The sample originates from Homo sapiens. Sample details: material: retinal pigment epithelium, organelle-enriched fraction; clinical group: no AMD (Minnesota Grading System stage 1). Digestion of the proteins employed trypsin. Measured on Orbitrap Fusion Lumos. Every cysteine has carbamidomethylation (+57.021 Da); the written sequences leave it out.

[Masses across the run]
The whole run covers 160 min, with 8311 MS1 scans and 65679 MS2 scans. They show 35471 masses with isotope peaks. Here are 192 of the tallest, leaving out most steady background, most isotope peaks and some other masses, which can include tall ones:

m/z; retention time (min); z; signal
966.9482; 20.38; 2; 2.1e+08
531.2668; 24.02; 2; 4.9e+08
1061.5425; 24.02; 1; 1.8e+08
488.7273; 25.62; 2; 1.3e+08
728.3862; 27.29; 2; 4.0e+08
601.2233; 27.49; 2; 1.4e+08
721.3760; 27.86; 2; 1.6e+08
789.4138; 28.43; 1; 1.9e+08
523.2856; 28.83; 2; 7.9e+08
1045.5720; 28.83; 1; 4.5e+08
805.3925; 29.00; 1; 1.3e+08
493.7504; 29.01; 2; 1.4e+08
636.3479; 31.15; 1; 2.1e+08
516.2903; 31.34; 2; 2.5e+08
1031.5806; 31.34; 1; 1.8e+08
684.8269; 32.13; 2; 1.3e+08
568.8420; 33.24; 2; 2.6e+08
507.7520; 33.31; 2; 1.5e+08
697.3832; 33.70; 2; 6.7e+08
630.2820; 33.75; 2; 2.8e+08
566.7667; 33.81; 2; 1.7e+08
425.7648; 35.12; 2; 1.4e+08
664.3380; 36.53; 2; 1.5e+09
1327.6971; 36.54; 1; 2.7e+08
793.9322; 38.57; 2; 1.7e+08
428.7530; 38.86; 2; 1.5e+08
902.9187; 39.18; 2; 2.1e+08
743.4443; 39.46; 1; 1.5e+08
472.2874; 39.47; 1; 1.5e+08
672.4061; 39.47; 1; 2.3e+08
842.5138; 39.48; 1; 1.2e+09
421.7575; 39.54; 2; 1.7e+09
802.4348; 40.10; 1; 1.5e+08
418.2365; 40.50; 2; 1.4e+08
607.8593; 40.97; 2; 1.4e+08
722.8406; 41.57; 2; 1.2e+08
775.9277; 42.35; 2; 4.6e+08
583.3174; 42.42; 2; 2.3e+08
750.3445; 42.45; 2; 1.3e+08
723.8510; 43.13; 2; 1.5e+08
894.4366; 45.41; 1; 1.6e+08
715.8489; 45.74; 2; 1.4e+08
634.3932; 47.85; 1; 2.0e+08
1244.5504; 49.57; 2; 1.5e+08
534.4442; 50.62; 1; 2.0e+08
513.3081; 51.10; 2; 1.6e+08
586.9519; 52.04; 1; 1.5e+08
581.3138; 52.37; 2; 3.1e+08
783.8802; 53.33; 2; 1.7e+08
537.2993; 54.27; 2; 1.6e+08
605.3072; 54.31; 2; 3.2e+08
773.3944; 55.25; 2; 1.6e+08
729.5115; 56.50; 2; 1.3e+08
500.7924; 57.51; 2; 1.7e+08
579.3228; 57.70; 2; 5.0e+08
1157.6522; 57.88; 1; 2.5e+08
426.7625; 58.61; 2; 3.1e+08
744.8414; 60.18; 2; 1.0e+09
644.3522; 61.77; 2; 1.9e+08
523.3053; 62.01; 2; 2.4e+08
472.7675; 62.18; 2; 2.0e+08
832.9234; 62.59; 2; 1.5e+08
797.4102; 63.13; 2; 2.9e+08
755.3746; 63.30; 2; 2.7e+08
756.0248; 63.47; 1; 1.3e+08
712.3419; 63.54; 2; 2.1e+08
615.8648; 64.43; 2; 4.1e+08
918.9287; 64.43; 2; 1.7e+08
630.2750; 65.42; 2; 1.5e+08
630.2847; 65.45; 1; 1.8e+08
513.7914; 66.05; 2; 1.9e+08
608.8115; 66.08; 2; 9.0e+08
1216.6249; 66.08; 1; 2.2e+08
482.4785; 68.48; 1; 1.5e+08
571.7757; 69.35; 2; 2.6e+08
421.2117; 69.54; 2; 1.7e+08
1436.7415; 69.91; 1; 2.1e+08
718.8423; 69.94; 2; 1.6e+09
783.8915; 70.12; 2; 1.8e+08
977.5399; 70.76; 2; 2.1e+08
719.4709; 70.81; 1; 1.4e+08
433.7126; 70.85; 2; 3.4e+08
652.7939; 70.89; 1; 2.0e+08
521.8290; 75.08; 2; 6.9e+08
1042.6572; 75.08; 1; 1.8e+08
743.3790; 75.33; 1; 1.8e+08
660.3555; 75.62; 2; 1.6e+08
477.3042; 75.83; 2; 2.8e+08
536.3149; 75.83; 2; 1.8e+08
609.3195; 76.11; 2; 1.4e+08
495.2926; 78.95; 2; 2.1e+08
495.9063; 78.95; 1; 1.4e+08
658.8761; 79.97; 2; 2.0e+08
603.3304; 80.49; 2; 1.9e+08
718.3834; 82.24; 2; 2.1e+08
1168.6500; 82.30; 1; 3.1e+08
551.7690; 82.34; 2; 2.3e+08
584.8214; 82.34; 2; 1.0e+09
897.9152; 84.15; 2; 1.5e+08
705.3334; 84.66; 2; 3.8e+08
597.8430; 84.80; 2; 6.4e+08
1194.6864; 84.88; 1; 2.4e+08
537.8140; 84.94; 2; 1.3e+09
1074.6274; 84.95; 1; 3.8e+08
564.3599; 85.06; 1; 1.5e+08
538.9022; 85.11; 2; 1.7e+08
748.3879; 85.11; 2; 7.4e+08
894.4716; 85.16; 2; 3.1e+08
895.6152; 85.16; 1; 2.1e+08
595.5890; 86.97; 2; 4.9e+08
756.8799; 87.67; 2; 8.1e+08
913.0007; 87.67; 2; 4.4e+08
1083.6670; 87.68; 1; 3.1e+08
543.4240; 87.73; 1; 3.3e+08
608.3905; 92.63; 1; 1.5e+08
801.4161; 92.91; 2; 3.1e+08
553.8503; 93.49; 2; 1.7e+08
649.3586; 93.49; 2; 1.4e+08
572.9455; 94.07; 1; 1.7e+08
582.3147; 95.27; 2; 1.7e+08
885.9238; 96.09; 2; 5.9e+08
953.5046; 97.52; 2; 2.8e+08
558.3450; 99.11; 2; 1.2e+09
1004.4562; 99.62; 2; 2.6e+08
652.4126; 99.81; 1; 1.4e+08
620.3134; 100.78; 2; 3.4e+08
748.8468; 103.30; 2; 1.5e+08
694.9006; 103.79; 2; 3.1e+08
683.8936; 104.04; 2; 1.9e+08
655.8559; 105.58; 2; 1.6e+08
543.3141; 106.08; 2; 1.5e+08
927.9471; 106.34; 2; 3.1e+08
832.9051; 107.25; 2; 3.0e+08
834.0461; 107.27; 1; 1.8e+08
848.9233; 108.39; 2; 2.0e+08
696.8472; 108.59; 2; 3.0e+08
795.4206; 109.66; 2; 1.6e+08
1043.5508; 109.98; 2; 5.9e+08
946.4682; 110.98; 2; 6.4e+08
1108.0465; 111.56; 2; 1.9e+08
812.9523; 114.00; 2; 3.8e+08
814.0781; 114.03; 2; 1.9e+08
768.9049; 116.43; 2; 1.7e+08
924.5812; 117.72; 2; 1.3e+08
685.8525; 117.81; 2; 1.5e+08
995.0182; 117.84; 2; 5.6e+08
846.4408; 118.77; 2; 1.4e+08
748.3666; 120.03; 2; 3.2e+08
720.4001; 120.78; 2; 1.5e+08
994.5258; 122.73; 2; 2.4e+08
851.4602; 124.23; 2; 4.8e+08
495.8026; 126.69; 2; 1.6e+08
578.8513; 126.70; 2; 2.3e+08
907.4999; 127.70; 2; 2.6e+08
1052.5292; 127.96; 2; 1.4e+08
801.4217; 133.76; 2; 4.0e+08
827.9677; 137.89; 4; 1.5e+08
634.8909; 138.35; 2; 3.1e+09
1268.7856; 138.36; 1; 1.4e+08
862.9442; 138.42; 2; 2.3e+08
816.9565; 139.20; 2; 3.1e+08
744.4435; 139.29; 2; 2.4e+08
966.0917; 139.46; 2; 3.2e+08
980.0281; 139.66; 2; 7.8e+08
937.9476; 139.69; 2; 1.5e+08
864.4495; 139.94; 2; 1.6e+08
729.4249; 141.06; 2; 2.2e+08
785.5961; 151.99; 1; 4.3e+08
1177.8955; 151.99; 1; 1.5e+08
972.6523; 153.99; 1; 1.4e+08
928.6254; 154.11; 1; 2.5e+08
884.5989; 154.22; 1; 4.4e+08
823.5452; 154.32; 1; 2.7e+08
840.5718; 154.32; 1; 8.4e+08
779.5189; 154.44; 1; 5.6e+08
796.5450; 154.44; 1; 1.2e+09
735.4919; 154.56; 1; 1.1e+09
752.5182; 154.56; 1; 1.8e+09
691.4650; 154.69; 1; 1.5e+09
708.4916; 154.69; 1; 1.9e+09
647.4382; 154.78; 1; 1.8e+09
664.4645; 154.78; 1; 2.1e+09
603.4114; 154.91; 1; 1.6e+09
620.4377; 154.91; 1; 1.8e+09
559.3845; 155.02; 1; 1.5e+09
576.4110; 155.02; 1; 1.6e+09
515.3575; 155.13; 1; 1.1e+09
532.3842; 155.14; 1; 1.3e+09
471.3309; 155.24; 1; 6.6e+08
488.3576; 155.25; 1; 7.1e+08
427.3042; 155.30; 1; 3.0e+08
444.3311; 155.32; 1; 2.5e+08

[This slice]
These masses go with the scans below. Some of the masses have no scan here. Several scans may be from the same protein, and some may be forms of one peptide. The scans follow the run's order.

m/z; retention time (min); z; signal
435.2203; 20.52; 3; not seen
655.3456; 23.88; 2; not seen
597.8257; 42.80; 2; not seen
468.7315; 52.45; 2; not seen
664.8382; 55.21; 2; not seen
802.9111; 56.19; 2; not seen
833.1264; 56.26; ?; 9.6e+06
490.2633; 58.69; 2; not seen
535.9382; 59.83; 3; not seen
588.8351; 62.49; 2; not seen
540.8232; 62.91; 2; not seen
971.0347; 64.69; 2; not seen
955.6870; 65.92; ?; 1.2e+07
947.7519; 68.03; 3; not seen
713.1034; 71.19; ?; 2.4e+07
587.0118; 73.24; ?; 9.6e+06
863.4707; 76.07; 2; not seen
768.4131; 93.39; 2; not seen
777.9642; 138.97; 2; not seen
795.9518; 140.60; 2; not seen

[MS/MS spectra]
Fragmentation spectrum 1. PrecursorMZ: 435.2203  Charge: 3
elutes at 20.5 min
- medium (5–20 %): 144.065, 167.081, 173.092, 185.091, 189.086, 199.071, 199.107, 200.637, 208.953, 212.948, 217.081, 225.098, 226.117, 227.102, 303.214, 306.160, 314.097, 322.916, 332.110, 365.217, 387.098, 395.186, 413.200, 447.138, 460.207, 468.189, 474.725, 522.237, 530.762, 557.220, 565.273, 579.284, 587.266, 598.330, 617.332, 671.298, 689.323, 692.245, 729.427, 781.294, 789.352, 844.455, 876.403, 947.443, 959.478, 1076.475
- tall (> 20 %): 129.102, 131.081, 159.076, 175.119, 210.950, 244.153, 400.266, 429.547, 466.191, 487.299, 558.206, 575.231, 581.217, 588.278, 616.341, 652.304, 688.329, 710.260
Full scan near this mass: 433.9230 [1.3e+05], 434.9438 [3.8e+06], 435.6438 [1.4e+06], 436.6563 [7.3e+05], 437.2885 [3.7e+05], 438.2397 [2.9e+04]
Possible peptides:
#1 KDTDDIESPKR	0.99
Protein: LIM and calponin homology domains-containing protein 1 (LIMCH1, Q9UPQ0)
What each peak is:
487.299	y4
616.341	y5
175.119	y1
400.266	y3
575.231	b5
558.206	b5-NH3
244.153	y4²⁺
588.278	y10²⁺
429.547	parent-NH3³⁺
217.081	int(DT)
167.081	int(SP-H2O)
844.455	y7
227.102	b2-NH3
598.330	y5-H2O
447.138	int(DTDD)
189.086	int(DT-CO)
332.110	int(DTD)
200.637	y3²⁺
729.427	y6
959.478	y8
303.214	y2
565.273	b10²⁺
365.217	y6²⁺
557.220	b5-H2O
173.092	b3²⁺
199.071	int(DT-H2O)
530.762	y9²⁺
226.117	b2-H2O
460.207	b4
185.091	int(SP)
314.097	int(DTD-H2O)

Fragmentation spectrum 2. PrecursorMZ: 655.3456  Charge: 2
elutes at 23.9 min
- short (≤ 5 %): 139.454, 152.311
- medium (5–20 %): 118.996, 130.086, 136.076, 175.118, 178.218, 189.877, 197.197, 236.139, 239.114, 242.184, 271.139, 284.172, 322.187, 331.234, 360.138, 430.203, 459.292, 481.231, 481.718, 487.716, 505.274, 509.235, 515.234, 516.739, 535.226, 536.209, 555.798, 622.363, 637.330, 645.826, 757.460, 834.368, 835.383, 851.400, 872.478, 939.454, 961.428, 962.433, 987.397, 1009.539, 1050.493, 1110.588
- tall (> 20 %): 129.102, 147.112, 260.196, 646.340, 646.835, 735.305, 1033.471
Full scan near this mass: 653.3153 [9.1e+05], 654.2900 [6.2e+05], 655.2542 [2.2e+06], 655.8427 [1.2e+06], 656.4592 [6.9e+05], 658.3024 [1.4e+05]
Possible peptides:
#1 QATHDQAVQALK	0.99
Protein: Beta-2-syntrophin (SNTB2, Q13425)
What each peak is:
646.835	parent-NH3²⁺
646.340	parent-H2O²⁺
147.112	y1
129.102	y1-H2O
1033.471	b10-NH3
260.196	y2
735.305	b7-NH3
872.478	y8
331.234	y3
834.368	b8-NH3
1009.539	y9
130.086	y1-NH3
459.292	y4
962.433	b9-NH3
505.274	y9²⁺
555.798	y10²⁺
851.400	b8
481.231	b9-H2O²⁺
1110.588	y10
757.460	y7
239.114	int(TH)
536.209	b5-NH3
1050.493	b10
481.718	b9-NH3²⁺
535.226	b5-H2O
242.184	y2-H2O

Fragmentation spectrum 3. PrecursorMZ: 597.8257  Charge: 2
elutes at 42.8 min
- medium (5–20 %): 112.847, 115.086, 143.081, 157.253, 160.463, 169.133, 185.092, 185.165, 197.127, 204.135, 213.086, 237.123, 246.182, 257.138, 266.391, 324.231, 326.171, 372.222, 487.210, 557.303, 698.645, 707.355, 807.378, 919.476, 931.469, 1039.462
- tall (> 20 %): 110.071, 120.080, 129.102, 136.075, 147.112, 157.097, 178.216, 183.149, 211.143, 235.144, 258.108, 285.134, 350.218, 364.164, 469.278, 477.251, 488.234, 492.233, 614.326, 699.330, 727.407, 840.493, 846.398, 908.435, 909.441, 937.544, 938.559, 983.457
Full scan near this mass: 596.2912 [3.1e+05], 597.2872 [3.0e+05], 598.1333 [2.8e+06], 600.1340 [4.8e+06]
Possible peptides:
#1 AADPLLGGQGPAK	0.99
Protein: Low-density lipoprotein receptor-related protein 8 (LRP8, Q14114)
What each peak is:
614.326	y7
129.102	y1-H2O
727.407	y8
937.544	y10
469.278	y10²⁺
147.112	y1
258.108	b3
840.493	y9
557.303	y6
143.081	b2
326.171	int(DPL)
372.222	y4
115.086	a2

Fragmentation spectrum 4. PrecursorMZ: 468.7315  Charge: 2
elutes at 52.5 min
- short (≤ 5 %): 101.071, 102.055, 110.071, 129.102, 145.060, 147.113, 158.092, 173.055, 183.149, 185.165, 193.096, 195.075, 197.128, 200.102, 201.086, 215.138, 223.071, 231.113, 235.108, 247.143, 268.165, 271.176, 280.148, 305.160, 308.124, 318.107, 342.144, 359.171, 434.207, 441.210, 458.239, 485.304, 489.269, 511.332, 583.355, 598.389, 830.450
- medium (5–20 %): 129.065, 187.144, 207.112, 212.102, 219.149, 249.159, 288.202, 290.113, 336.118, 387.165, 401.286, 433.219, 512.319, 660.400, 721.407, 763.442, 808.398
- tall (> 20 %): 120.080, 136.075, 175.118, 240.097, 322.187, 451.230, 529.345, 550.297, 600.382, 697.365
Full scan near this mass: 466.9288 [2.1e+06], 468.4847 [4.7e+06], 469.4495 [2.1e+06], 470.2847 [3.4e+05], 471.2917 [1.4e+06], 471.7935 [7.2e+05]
Possible peptides:
#1 QPYPFER	0.20
#2 QYPPEFR	0.15
#3 something else	0.65
More than one sequence is compatible with the scan.
What each peak is for the leading candidate:
136.075	imm Y
451.230	y3
120.080	imm F
175.118	y1
808.398	y6
433.219	y3-H2O
158.092	y1-NH3
102.055	imm E
101.071	a1
434.207	y3-NH3
Probable second peptide in the scan: DGYAQILR [z=2] - b2 173.055, y2 288.202, b3 336.118, y3 401.286, y4 529.345, y5 600.382, y6 763.442

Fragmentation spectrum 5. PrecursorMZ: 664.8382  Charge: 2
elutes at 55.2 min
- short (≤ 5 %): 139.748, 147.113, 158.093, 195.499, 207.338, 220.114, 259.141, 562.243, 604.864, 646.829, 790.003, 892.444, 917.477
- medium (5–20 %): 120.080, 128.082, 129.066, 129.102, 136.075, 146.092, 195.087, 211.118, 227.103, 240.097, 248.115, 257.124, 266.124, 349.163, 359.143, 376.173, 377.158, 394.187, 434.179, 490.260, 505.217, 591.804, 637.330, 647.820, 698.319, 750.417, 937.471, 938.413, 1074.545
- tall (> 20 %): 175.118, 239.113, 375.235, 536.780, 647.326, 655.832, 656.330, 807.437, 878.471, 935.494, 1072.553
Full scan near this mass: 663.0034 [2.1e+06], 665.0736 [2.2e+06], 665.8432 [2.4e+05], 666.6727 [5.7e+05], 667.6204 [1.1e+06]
Possible peptides:
#1 QQHGAGLFDVTR	0.99
Protein: Tripeptidyl-peptidase 1 (TPP1, O14773)
What each peak is:
935.494	y9
656.330	parent-NH3²⁺
1072.553	y10
655.832	parent-H2O²⁺
536.780	y10²⁺
807.437	y7
375.235	y3
239.113	b2-H2O
878.471	y8
175.118	y1
377.158	b3-NH3
434.179	b4-NH3
637.330	y5
376.173	b3-H2O
505.217	b5-NH3
195.087	int(HG)
591.804	y11-H2O²⁺
257.124	b2
394.187	b3
240.097	b2-NH3
129.066	int(GA)
490.260	y4
266.124	int(QH)
750.417	y6
120.080	imm F
917.477	y9-H2O
562.243	b6-NH3
259.141	y2-NH3
158.093	y1-NH3

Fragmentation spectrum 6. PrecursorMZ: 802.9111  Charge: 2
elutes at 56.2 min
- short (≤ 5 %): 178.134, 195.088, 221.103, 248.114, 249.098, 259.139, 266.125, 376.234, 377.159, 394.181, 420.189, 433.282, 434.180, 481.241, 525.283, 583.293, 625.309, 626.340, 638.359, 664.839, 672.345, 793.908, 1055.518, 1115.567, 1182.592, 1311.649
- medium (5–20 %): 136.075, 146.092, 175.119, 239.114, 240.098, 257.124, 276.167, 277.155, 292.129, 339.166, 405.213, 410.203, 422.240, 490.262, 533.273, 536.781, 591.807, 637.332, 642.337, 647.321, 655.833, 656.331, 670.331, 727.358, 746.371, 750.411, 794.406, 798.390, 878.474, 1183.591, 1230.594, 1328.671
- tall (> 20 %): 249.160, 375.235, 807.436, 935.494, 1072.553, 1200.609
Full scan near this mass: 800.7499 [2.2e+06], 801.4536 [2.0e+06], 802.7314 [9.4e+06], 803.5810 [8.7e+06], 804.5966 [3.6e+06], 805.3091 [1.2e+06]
Compared with scan 5, this peptide measures about 276.15 Da heavier. The peaks in common include that scan's y4, y5, y6, y7, y8, y9, y10 and y10²⁺. Shifted by that mass: that scan's b2 to 533.273 (b4 here), b3 to 670.331 (b5 here).
Possible peptides:
#1 LYQQHGAGLFDVTR	0.99
Protein: Tripeptidyl-peptidase 1 (TPP1, O14773)
What each peak is:
935.494	y9
1072.553	y10
375.235	y3
807.436	y7
1200.609	y11
249.160	a2
656.331	b12-H2O²⁺
536.781	y10²⁺
878.474	y8
175.119	y1
257.124	int(QQ)
405.213	b3
746.371	y13²⁺
136.075	imm Y
277.155	b2
670.331	b5
1183.591	y11-NH3
642.337	a5
1328.671	y12
655.833	y12-H2O²⁺
292.129	int(YQ)
490.262	y4
637.332	y5
794.406	parent-NH3²⁺
591.807	y11-H2O²⁺
1230.594	b11
533.273	b4
727.358	b6
276.167	y2
750.411	y6
798.390	b7
664.839	y12²⁺
420.189	int(YQQ)
793.908	parent-H2O²⁺
394.181	int(QQH)
1311.649	b12-H2O
266.125	int(QH)
1182.592	y11-H2O
195.088	int(HG)
1055.518	y10-NH3
1115.567	b10

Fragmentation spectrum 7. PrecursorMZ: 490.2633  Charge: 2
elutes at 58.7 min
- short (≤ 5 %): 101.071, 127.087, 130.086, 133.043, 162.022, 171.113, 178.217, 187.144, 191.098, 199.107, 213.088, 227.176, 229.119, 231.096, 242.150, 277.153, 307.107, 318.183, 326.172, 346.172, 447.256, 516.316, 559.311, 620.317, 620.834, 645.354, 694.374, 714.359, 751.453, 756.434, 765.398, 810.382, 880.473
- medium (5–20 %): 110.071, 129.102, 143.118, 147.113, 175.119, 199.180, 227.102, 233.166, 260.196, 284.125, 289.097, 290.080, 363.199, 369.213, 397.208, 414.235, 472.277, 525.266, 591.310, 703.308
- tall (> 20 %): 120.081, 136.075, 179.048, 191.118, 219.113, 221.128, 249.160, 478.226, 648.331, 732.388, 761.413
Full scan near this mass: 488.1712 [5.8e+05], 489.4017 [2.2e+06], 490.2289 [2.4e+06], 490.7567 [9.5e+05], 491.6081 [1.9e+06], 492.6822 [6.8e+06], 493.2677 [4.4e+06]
Possible peptides:
#1 AFLGIDSTR	0.99
Protein: Retinal-specific phospholipid-transporting ATPase ABCA4 (ABCA4, P78363)
What each peak is:
648.331	y6
191.118	a2
761.413	y7
120.081	imm F
219.113	b2
478.226	y4
363.199	y3
591.310	y5
175.119	y1
143.118	int(LG-CO)
171.113	int(LG)
346.172	y3-NH3
318.183	int(FLG)
229.119	int(ID)

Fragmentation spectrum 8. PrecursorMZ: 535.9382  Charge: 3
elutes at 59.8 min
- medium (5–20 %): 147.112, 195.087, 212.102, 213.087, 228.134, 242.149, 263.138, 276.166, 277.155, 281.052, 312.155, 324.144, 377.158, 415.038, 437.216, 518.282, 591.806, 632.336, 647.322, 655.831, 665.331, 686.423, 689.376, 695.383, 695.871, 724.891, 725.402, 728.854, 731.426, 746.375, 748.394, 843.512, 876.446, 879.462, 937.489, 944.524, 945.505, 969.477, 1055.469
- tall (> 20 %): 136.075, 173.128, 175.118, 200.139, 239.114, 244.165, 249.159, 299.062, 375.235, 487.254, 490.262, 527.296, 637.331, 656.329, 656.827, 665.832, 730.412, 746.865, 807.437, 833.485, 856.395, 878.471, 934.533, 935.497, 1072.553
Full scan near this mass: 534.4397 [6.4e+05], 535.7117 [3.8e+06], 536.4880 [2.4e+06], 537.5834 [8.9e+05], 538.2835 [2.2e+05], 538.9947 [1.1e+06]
Relative to scan 6, this peptide measures about 0.99 Da heavier. Shared peaks include scan 6's y2, y3, y4, y5, y7, y8, y9 and y10. Shifted by that mass, divided by the ion's charge: that scan's y12²⁺ to 665.331, y13²⁺ to 746.865.
Possible peptides:
#1 LYQ(deam)QHGAGLFDVTR	0.55
#2 LYQQ(deam)HGAGLFDVTR	0.40
The doubt is over which residue is modified.
Protein: Tripeptidyl-peptidase 1 (TPP1, O14773)
What each peak is for the leading candidate:
136.075	imm Y
935.497	y9
249.159	a2
637.331	y5
746.865	y13²⁺
490.262	y4
375.235	y3
807.437	y7
1072.553	y10
656.827	y12-H2O²⁺ isotope
656.329	y12-H2O²⁺
175.118	y1
878.471	y8
856.395	b8
665.832	b12²⁺
591.806	y11-H2O²⁺
277.155	b2
276.166	y2
242.149	int(AGL)
665.331	y12²⁺
195.087	int(HG)
969.477	b9

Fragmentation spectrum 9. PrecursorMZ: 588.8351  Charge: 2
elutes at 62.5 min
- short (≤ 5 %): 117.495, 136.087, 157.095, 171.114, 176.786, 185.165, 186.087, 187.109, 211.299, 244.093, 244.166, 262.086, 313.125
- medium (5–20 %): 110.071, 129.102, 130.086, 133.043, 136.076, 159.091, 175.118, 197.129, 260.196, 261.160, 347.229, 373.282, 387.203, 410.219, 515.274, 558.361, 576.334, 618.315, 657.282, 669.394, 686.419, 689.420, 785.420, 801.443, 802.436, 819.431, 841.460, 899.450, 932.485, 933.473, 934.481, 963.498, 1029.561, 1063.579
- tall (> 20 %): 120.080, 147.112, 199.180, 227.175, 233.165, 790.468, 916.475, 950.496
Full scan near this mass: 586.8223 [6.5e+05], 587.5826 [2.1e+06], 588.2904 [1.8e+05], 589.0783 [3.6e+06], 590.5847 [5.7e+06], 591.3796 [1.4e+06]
Possible peptides:
#1 ILCTLTQSLK	0.99
Protein: SH3 and multiple ankyrin repeat domains protein 2 (SHANK2, Q9UPX8)
What each peak is:
950.496	y8
199.180	a2
790.468	y7
227.175	b2
147.112	y1
576.334	y5
129.102	y1-H2O
133.043	imm C(cam)
689.420	y6
1063.579	y9
130.086	y1-NH3
347.229	y3
260.196	y2
934.481	y8-NH3 isotope
933.473	y8-NH3
387.203	b3
932.485	y8-H2O

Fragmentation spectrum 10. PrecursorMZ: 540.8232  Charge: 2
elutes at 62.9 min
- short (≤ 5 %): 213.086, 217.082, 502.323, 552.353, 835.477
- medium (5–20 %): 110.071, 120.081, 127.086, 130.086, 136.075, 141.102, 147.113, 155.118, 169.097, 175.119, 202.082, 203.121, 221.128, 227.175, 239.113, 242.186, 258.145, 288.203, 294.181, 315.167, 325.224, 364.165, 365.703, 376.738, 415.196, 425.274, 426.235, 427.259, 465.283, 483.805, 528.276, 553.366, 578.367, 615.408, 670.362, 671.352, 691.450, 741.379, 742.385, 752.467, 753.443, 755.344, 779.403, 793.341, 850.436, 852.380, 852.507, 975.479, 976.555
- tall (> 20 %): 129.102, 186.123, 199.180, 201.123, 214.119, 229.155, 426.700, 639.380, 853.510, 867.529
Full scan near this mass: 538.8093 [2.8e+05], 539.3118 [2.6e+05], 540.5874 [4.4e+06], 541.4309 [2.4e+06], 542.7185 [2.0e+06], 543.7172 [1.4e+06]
Possible peptides:
#1 NVSNLKPVPL	0.99
Protein: Saccharopine dehydrogenase-like oxidoreductase (SCCPDH, Q8NBX0)
What each peak is:
229.155	y2
186.123	a2
867.529	y8
214.119	b2
315.167	int(SNL)
528.276	b5
325.224	y6-NH3²⁺
852.507	b8
553.366	y5
483.805	y9²⁺
415.196	b4
425.274	y4
294.181	int(PVP)
835.477	b8-NH3

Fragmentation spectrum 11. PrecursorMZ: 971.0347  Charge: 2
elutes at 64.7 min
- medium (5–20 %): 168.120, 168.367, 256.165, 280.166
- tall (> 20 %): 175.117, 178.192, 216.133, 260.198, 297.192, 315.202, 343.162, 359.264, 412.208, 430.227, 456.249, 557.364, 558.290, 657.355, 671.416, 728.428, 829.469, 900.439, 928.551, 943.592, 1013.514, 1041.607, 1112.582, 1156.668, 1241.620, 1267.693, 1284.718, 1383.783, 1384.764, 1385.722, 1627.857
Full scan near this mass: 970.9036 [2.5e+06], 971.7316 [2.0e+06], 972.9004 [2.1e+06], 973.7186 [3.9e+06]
Possible peptides:
#1 SKVDQVQDIVTGNPTVIK	0.99
Protein: Ras GTPase-activating-like protein IQGAP2 (IQGAP2, Q13576)
What each peak is:
557.364	y5
1284.718	y12
928.551	y9
216.133	b2
829.469	y8
315.202	b3
1156.668	y11
900.439	b8
1112.582	b10
430.227	b4
558.290	b5
1383.783	y13
1267.693	y12-NH3
297.192	b3-H2O
728.428	y7
657.355	b6
260.198	y2
343.162	int(VDQ)
671.416	y6
1013.514	b9
359.264	y3

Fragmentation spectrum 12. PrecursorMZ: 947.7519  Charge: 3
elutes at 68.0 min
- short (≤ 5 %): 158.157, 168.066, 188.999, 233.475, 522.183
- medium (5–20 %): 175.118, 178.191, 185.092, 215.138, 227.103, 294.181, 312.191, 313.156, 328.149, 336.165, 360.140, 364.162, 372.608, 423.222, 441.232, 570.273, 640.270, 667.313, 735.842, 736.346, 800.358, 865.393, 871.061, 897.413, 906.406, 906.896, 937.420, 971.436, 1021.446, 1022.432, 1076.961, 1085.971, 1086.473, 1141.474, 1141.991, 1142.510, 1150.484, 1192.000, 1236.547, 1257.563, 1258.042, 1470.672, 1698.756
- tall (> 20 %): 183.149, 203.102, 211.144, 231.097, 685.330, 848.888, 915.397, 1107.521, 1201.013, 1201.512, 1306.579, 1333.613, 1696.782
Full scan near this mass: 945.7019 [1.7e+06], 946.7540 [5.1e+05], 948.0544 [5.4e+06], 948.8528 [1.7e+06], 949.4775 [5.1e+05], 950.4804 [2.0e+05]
Possible peptides:
#1 TEPLTEETEDPEHPEGIHDSFFER	0.99
Protein: Retinal-specific phospholipid-transporting ATPase ABCA4 (ABCA4, P78363)
What each peak is:
1333.613	y11
848.888	y14²⁺
183.149	int(PL-CO)
1201.512	y20²⁺ isotope
685.330	y5
203.102	a2
231.097	b2
1201.013	y20²⁺
211.144	int(PL)
1107.521	y9
1696.782	y14
1086.473	y18²⁺ isotope
937.420	y7
312.191	int(PLT)
1021.446	b18²⁺
667.313	y11²⁺
800.358	b7
1150.484	y19²⁺
1470.672	y12
906.406	y15²⁺
175.118	y1
871.061	y22³⁺
736.346	y12²⁺ isotope
364.162	int(PEH)
441.232	b4
294.181	int(PLT-H2O)
1085.971	y18²⁺
735.842	y12²⁺
570.273	int(PLTEE)
227.103	int(EP)
1236.547	y10
1141.991	y19-NH3²⁺
1257.563	y21²⁺
1141.474	y19-H2O²⁺
1192.000	y20-H2O²⁺
897.413	y15-H2O²⁺
423.222	b4-H2O
328.149	b3
360.140	int(TEE)
1076.961	y18-H2O²⁺
215.138	int(LT)

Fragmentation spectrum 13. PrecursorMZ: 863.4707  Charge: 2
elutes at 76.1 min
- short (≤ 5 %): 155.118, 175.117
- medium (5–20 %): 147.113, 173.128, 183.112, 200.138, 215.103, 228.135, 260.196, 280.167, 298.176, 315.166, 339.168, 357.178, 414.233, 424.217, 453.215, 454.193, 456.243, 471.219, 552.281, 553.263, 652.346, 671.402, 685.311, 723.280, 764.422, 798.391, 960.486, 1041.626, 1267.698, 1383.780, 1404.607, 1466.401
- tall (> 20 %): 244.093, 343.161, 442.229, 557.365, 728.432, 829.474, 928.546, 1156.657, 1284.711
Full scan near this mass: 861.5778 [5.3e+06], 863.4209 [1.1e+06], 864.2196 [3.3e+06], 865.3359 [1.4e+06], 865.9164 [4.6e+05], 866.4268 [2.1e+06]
Against scan 11, the neutral mass is about 215.13 Da lighter. The peaks in common include that scan's y5, y6, y7, y8, y9, y11, y12 and y13. Moved by the same mass: that scan's b4 to 215.103 (b2 here), b5 to 343.161 (b3 here), b6 to 442.229 (b4 here), b8 to 685.311 (b6 here), b9 to 798.391 (b7 here).
Possible peptides:
#1 VDQVQDIVTGNPTVIK	0.99
Protein: Ras GTPase-activating-like protein IQGAP2 (IQGAP2, Q13576)
What each peak is:
343.161	b3
928.546	y9
829.474	y8
557.365	y5
1284.711	y12
244.093	int(DQ)
1156.657	y11
728.432	y7
442.229	b4
215.103	b2
1041.626	y10
1267.698	y12-NH3
471.219	int(DQVQ)
1383.780	y13
414.233	a4
228.135	int(QV)
260.196	y2
685.311	b6
200.138	int(QV-CO)
552.281	b5-H2O
553.263	b5-NH3
424.217	b4-H2O
671.402	y6
798.391	b7
280.167	int(PTV-H2O)
315.166	a3
456.243	int(VQDI)
357.178	int(QDI)
147.113	y1
298.176	int(PTV)

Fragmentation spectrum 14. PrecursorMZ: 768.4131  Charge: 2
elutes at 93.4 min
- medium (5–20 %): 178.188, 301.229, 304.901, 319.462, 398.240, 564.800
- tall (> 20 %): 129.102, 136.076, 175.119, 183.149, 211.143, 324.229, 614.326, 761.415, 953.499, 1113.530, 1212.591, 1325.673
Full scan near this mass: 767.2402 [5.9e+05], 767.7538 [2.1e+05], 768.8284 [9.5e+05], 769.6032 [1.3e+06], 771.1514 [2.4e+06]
Possible peptides:
#1 PLLVCPLEGPEGVR	0.90
Protein: Serine/threonine-protein kinase 11-interacting protein (STK11IP, Q8N1F8)
What each peak is:
953.499	y9
1113.530	y10
324.229	b3
183.149	a2
211.143	b2
1212.591	y11
175.119	y1
614.326	y6
1325.673	y12

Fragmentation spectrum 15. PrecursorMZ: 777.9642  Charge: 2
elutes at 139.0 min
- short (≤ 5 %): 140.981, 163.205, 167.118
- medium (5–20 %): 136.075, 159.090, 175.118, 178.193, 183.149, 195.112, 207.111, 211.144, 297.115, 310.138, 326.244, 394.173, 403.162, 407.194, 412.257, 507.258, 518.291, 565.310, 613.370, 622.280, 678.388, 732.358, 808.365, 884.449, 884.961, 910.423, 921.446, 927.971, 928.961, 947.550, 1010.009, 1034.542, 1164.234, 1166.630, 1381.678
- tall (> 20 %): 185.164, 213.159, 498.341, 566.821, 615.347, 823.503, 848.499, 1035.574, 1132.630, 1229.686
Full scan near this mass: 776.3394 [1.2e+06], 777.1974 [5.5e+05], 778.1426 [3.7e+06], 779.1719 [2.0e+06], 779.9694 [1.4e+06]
Possible peptides:
#1 LVLPPPDPLDLPLR	0.99
Protein: Superkiller complex protein 2 (SKIC2, Q15477)
What each peak is:
566.821	y10²⁺
823.503	y7
615.347	y11²⁺
1229.686	y11
1132.630	y10
213.159	b2
1035.574	y9
498.341	y4
185.164	a2
407.194	int(PPPD)
175.118	y1
310.138	int(PPD)
183.149	int(LP-CO)
195.112	int(PP)
518.291	y9²⁺
326.244	b3
412.257	y7²⁺
211.144	int(LP)
613.370	y5
167.118	int(PP-CO)

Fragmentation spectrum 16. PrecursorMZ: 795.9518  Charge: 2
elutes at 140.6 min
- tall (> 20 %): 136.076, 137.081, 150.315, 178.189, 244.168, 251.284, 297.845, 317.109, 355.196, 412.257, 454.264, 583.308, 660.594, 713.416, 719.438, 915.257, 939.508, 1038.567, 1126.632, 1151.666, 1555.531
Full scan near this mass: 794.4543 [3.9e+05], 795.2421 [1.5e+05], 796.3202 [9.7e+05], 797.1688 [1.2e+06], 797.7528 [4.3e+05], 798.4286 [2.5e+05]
Possible peptides:
#1 APTGLLVAGASFLAFR	0.60
#2 something else	0.40
Protein: TLC domain-containing protein 2 (TLCD2, A6NGC4), if the peptide is right
What each peak is:
1038.567	y10
939.508	y9
1151.666	y11

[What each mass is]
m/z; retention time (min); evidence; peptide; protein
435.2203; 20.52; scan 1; KDTDDIESPKR; LIMCH1
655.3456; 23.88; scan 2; QATHDQAVQALK; SNTB2
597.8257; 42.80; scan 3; AADPLLGGQGPAK; LRP8
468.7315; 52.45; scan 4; QPYPFER (only a guess); -
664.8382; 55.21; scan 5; QQHGAGLFDVTR; TPP1
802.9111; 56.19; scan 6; LYQQHGAGLFDVTR; TPP1
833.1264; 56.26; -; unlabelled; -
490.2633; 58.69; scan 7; AFLGIDSTR; ABCA4
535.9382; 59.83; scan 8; LYQ(deam)QHGAGLFDVTR (site uncertain); TPP1
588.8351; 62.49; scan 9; ILCTLTQSLK; SHANK2
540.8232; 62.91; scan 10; NVSNLKPVPL; SCCPDH
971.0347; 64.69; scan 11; SKVDQVQDIVTGNPTVIK; IQGAP2
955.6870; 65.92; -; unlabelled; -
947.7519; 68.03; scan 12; TEPLTEETEDPEHPEGIHDSFFER; ABCA4
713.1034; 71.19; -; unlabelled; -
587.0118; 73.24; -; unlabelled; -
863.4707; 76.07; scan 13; VDQVQDIVTGNPTVIK; IQGAP2
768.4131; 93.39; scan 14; PLLVCPLEGPEGVR; STK11IP
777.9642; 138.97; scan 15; LVLPPPDPLDLPLR; SKIC2
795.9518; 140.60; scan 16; APTGLLVAGASFLAFR (uncertain); TLCD2, if the peptide is right

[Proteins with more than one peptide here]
- Scans 5, 6 and 8: 2 peptides of Tripeptidyl-peptidase 1 (TPP1, O14773). These scans cover residues 507-520 of its 563 residues.
- Scans 7 and 12: 2 peptides of Retinal-specific phospholipid-transporting ATPase ABCA4 (ABCA4, P78363). These scans cover residues 347-355 and 897-920 of its 2273 residues.
- Scans 11 and 13: 2 peptides of Ras GTPase-activating-like protein IQGAP2 (IQGAP2, Q13576). These scans cover residues 949-966 of its 1575 residues.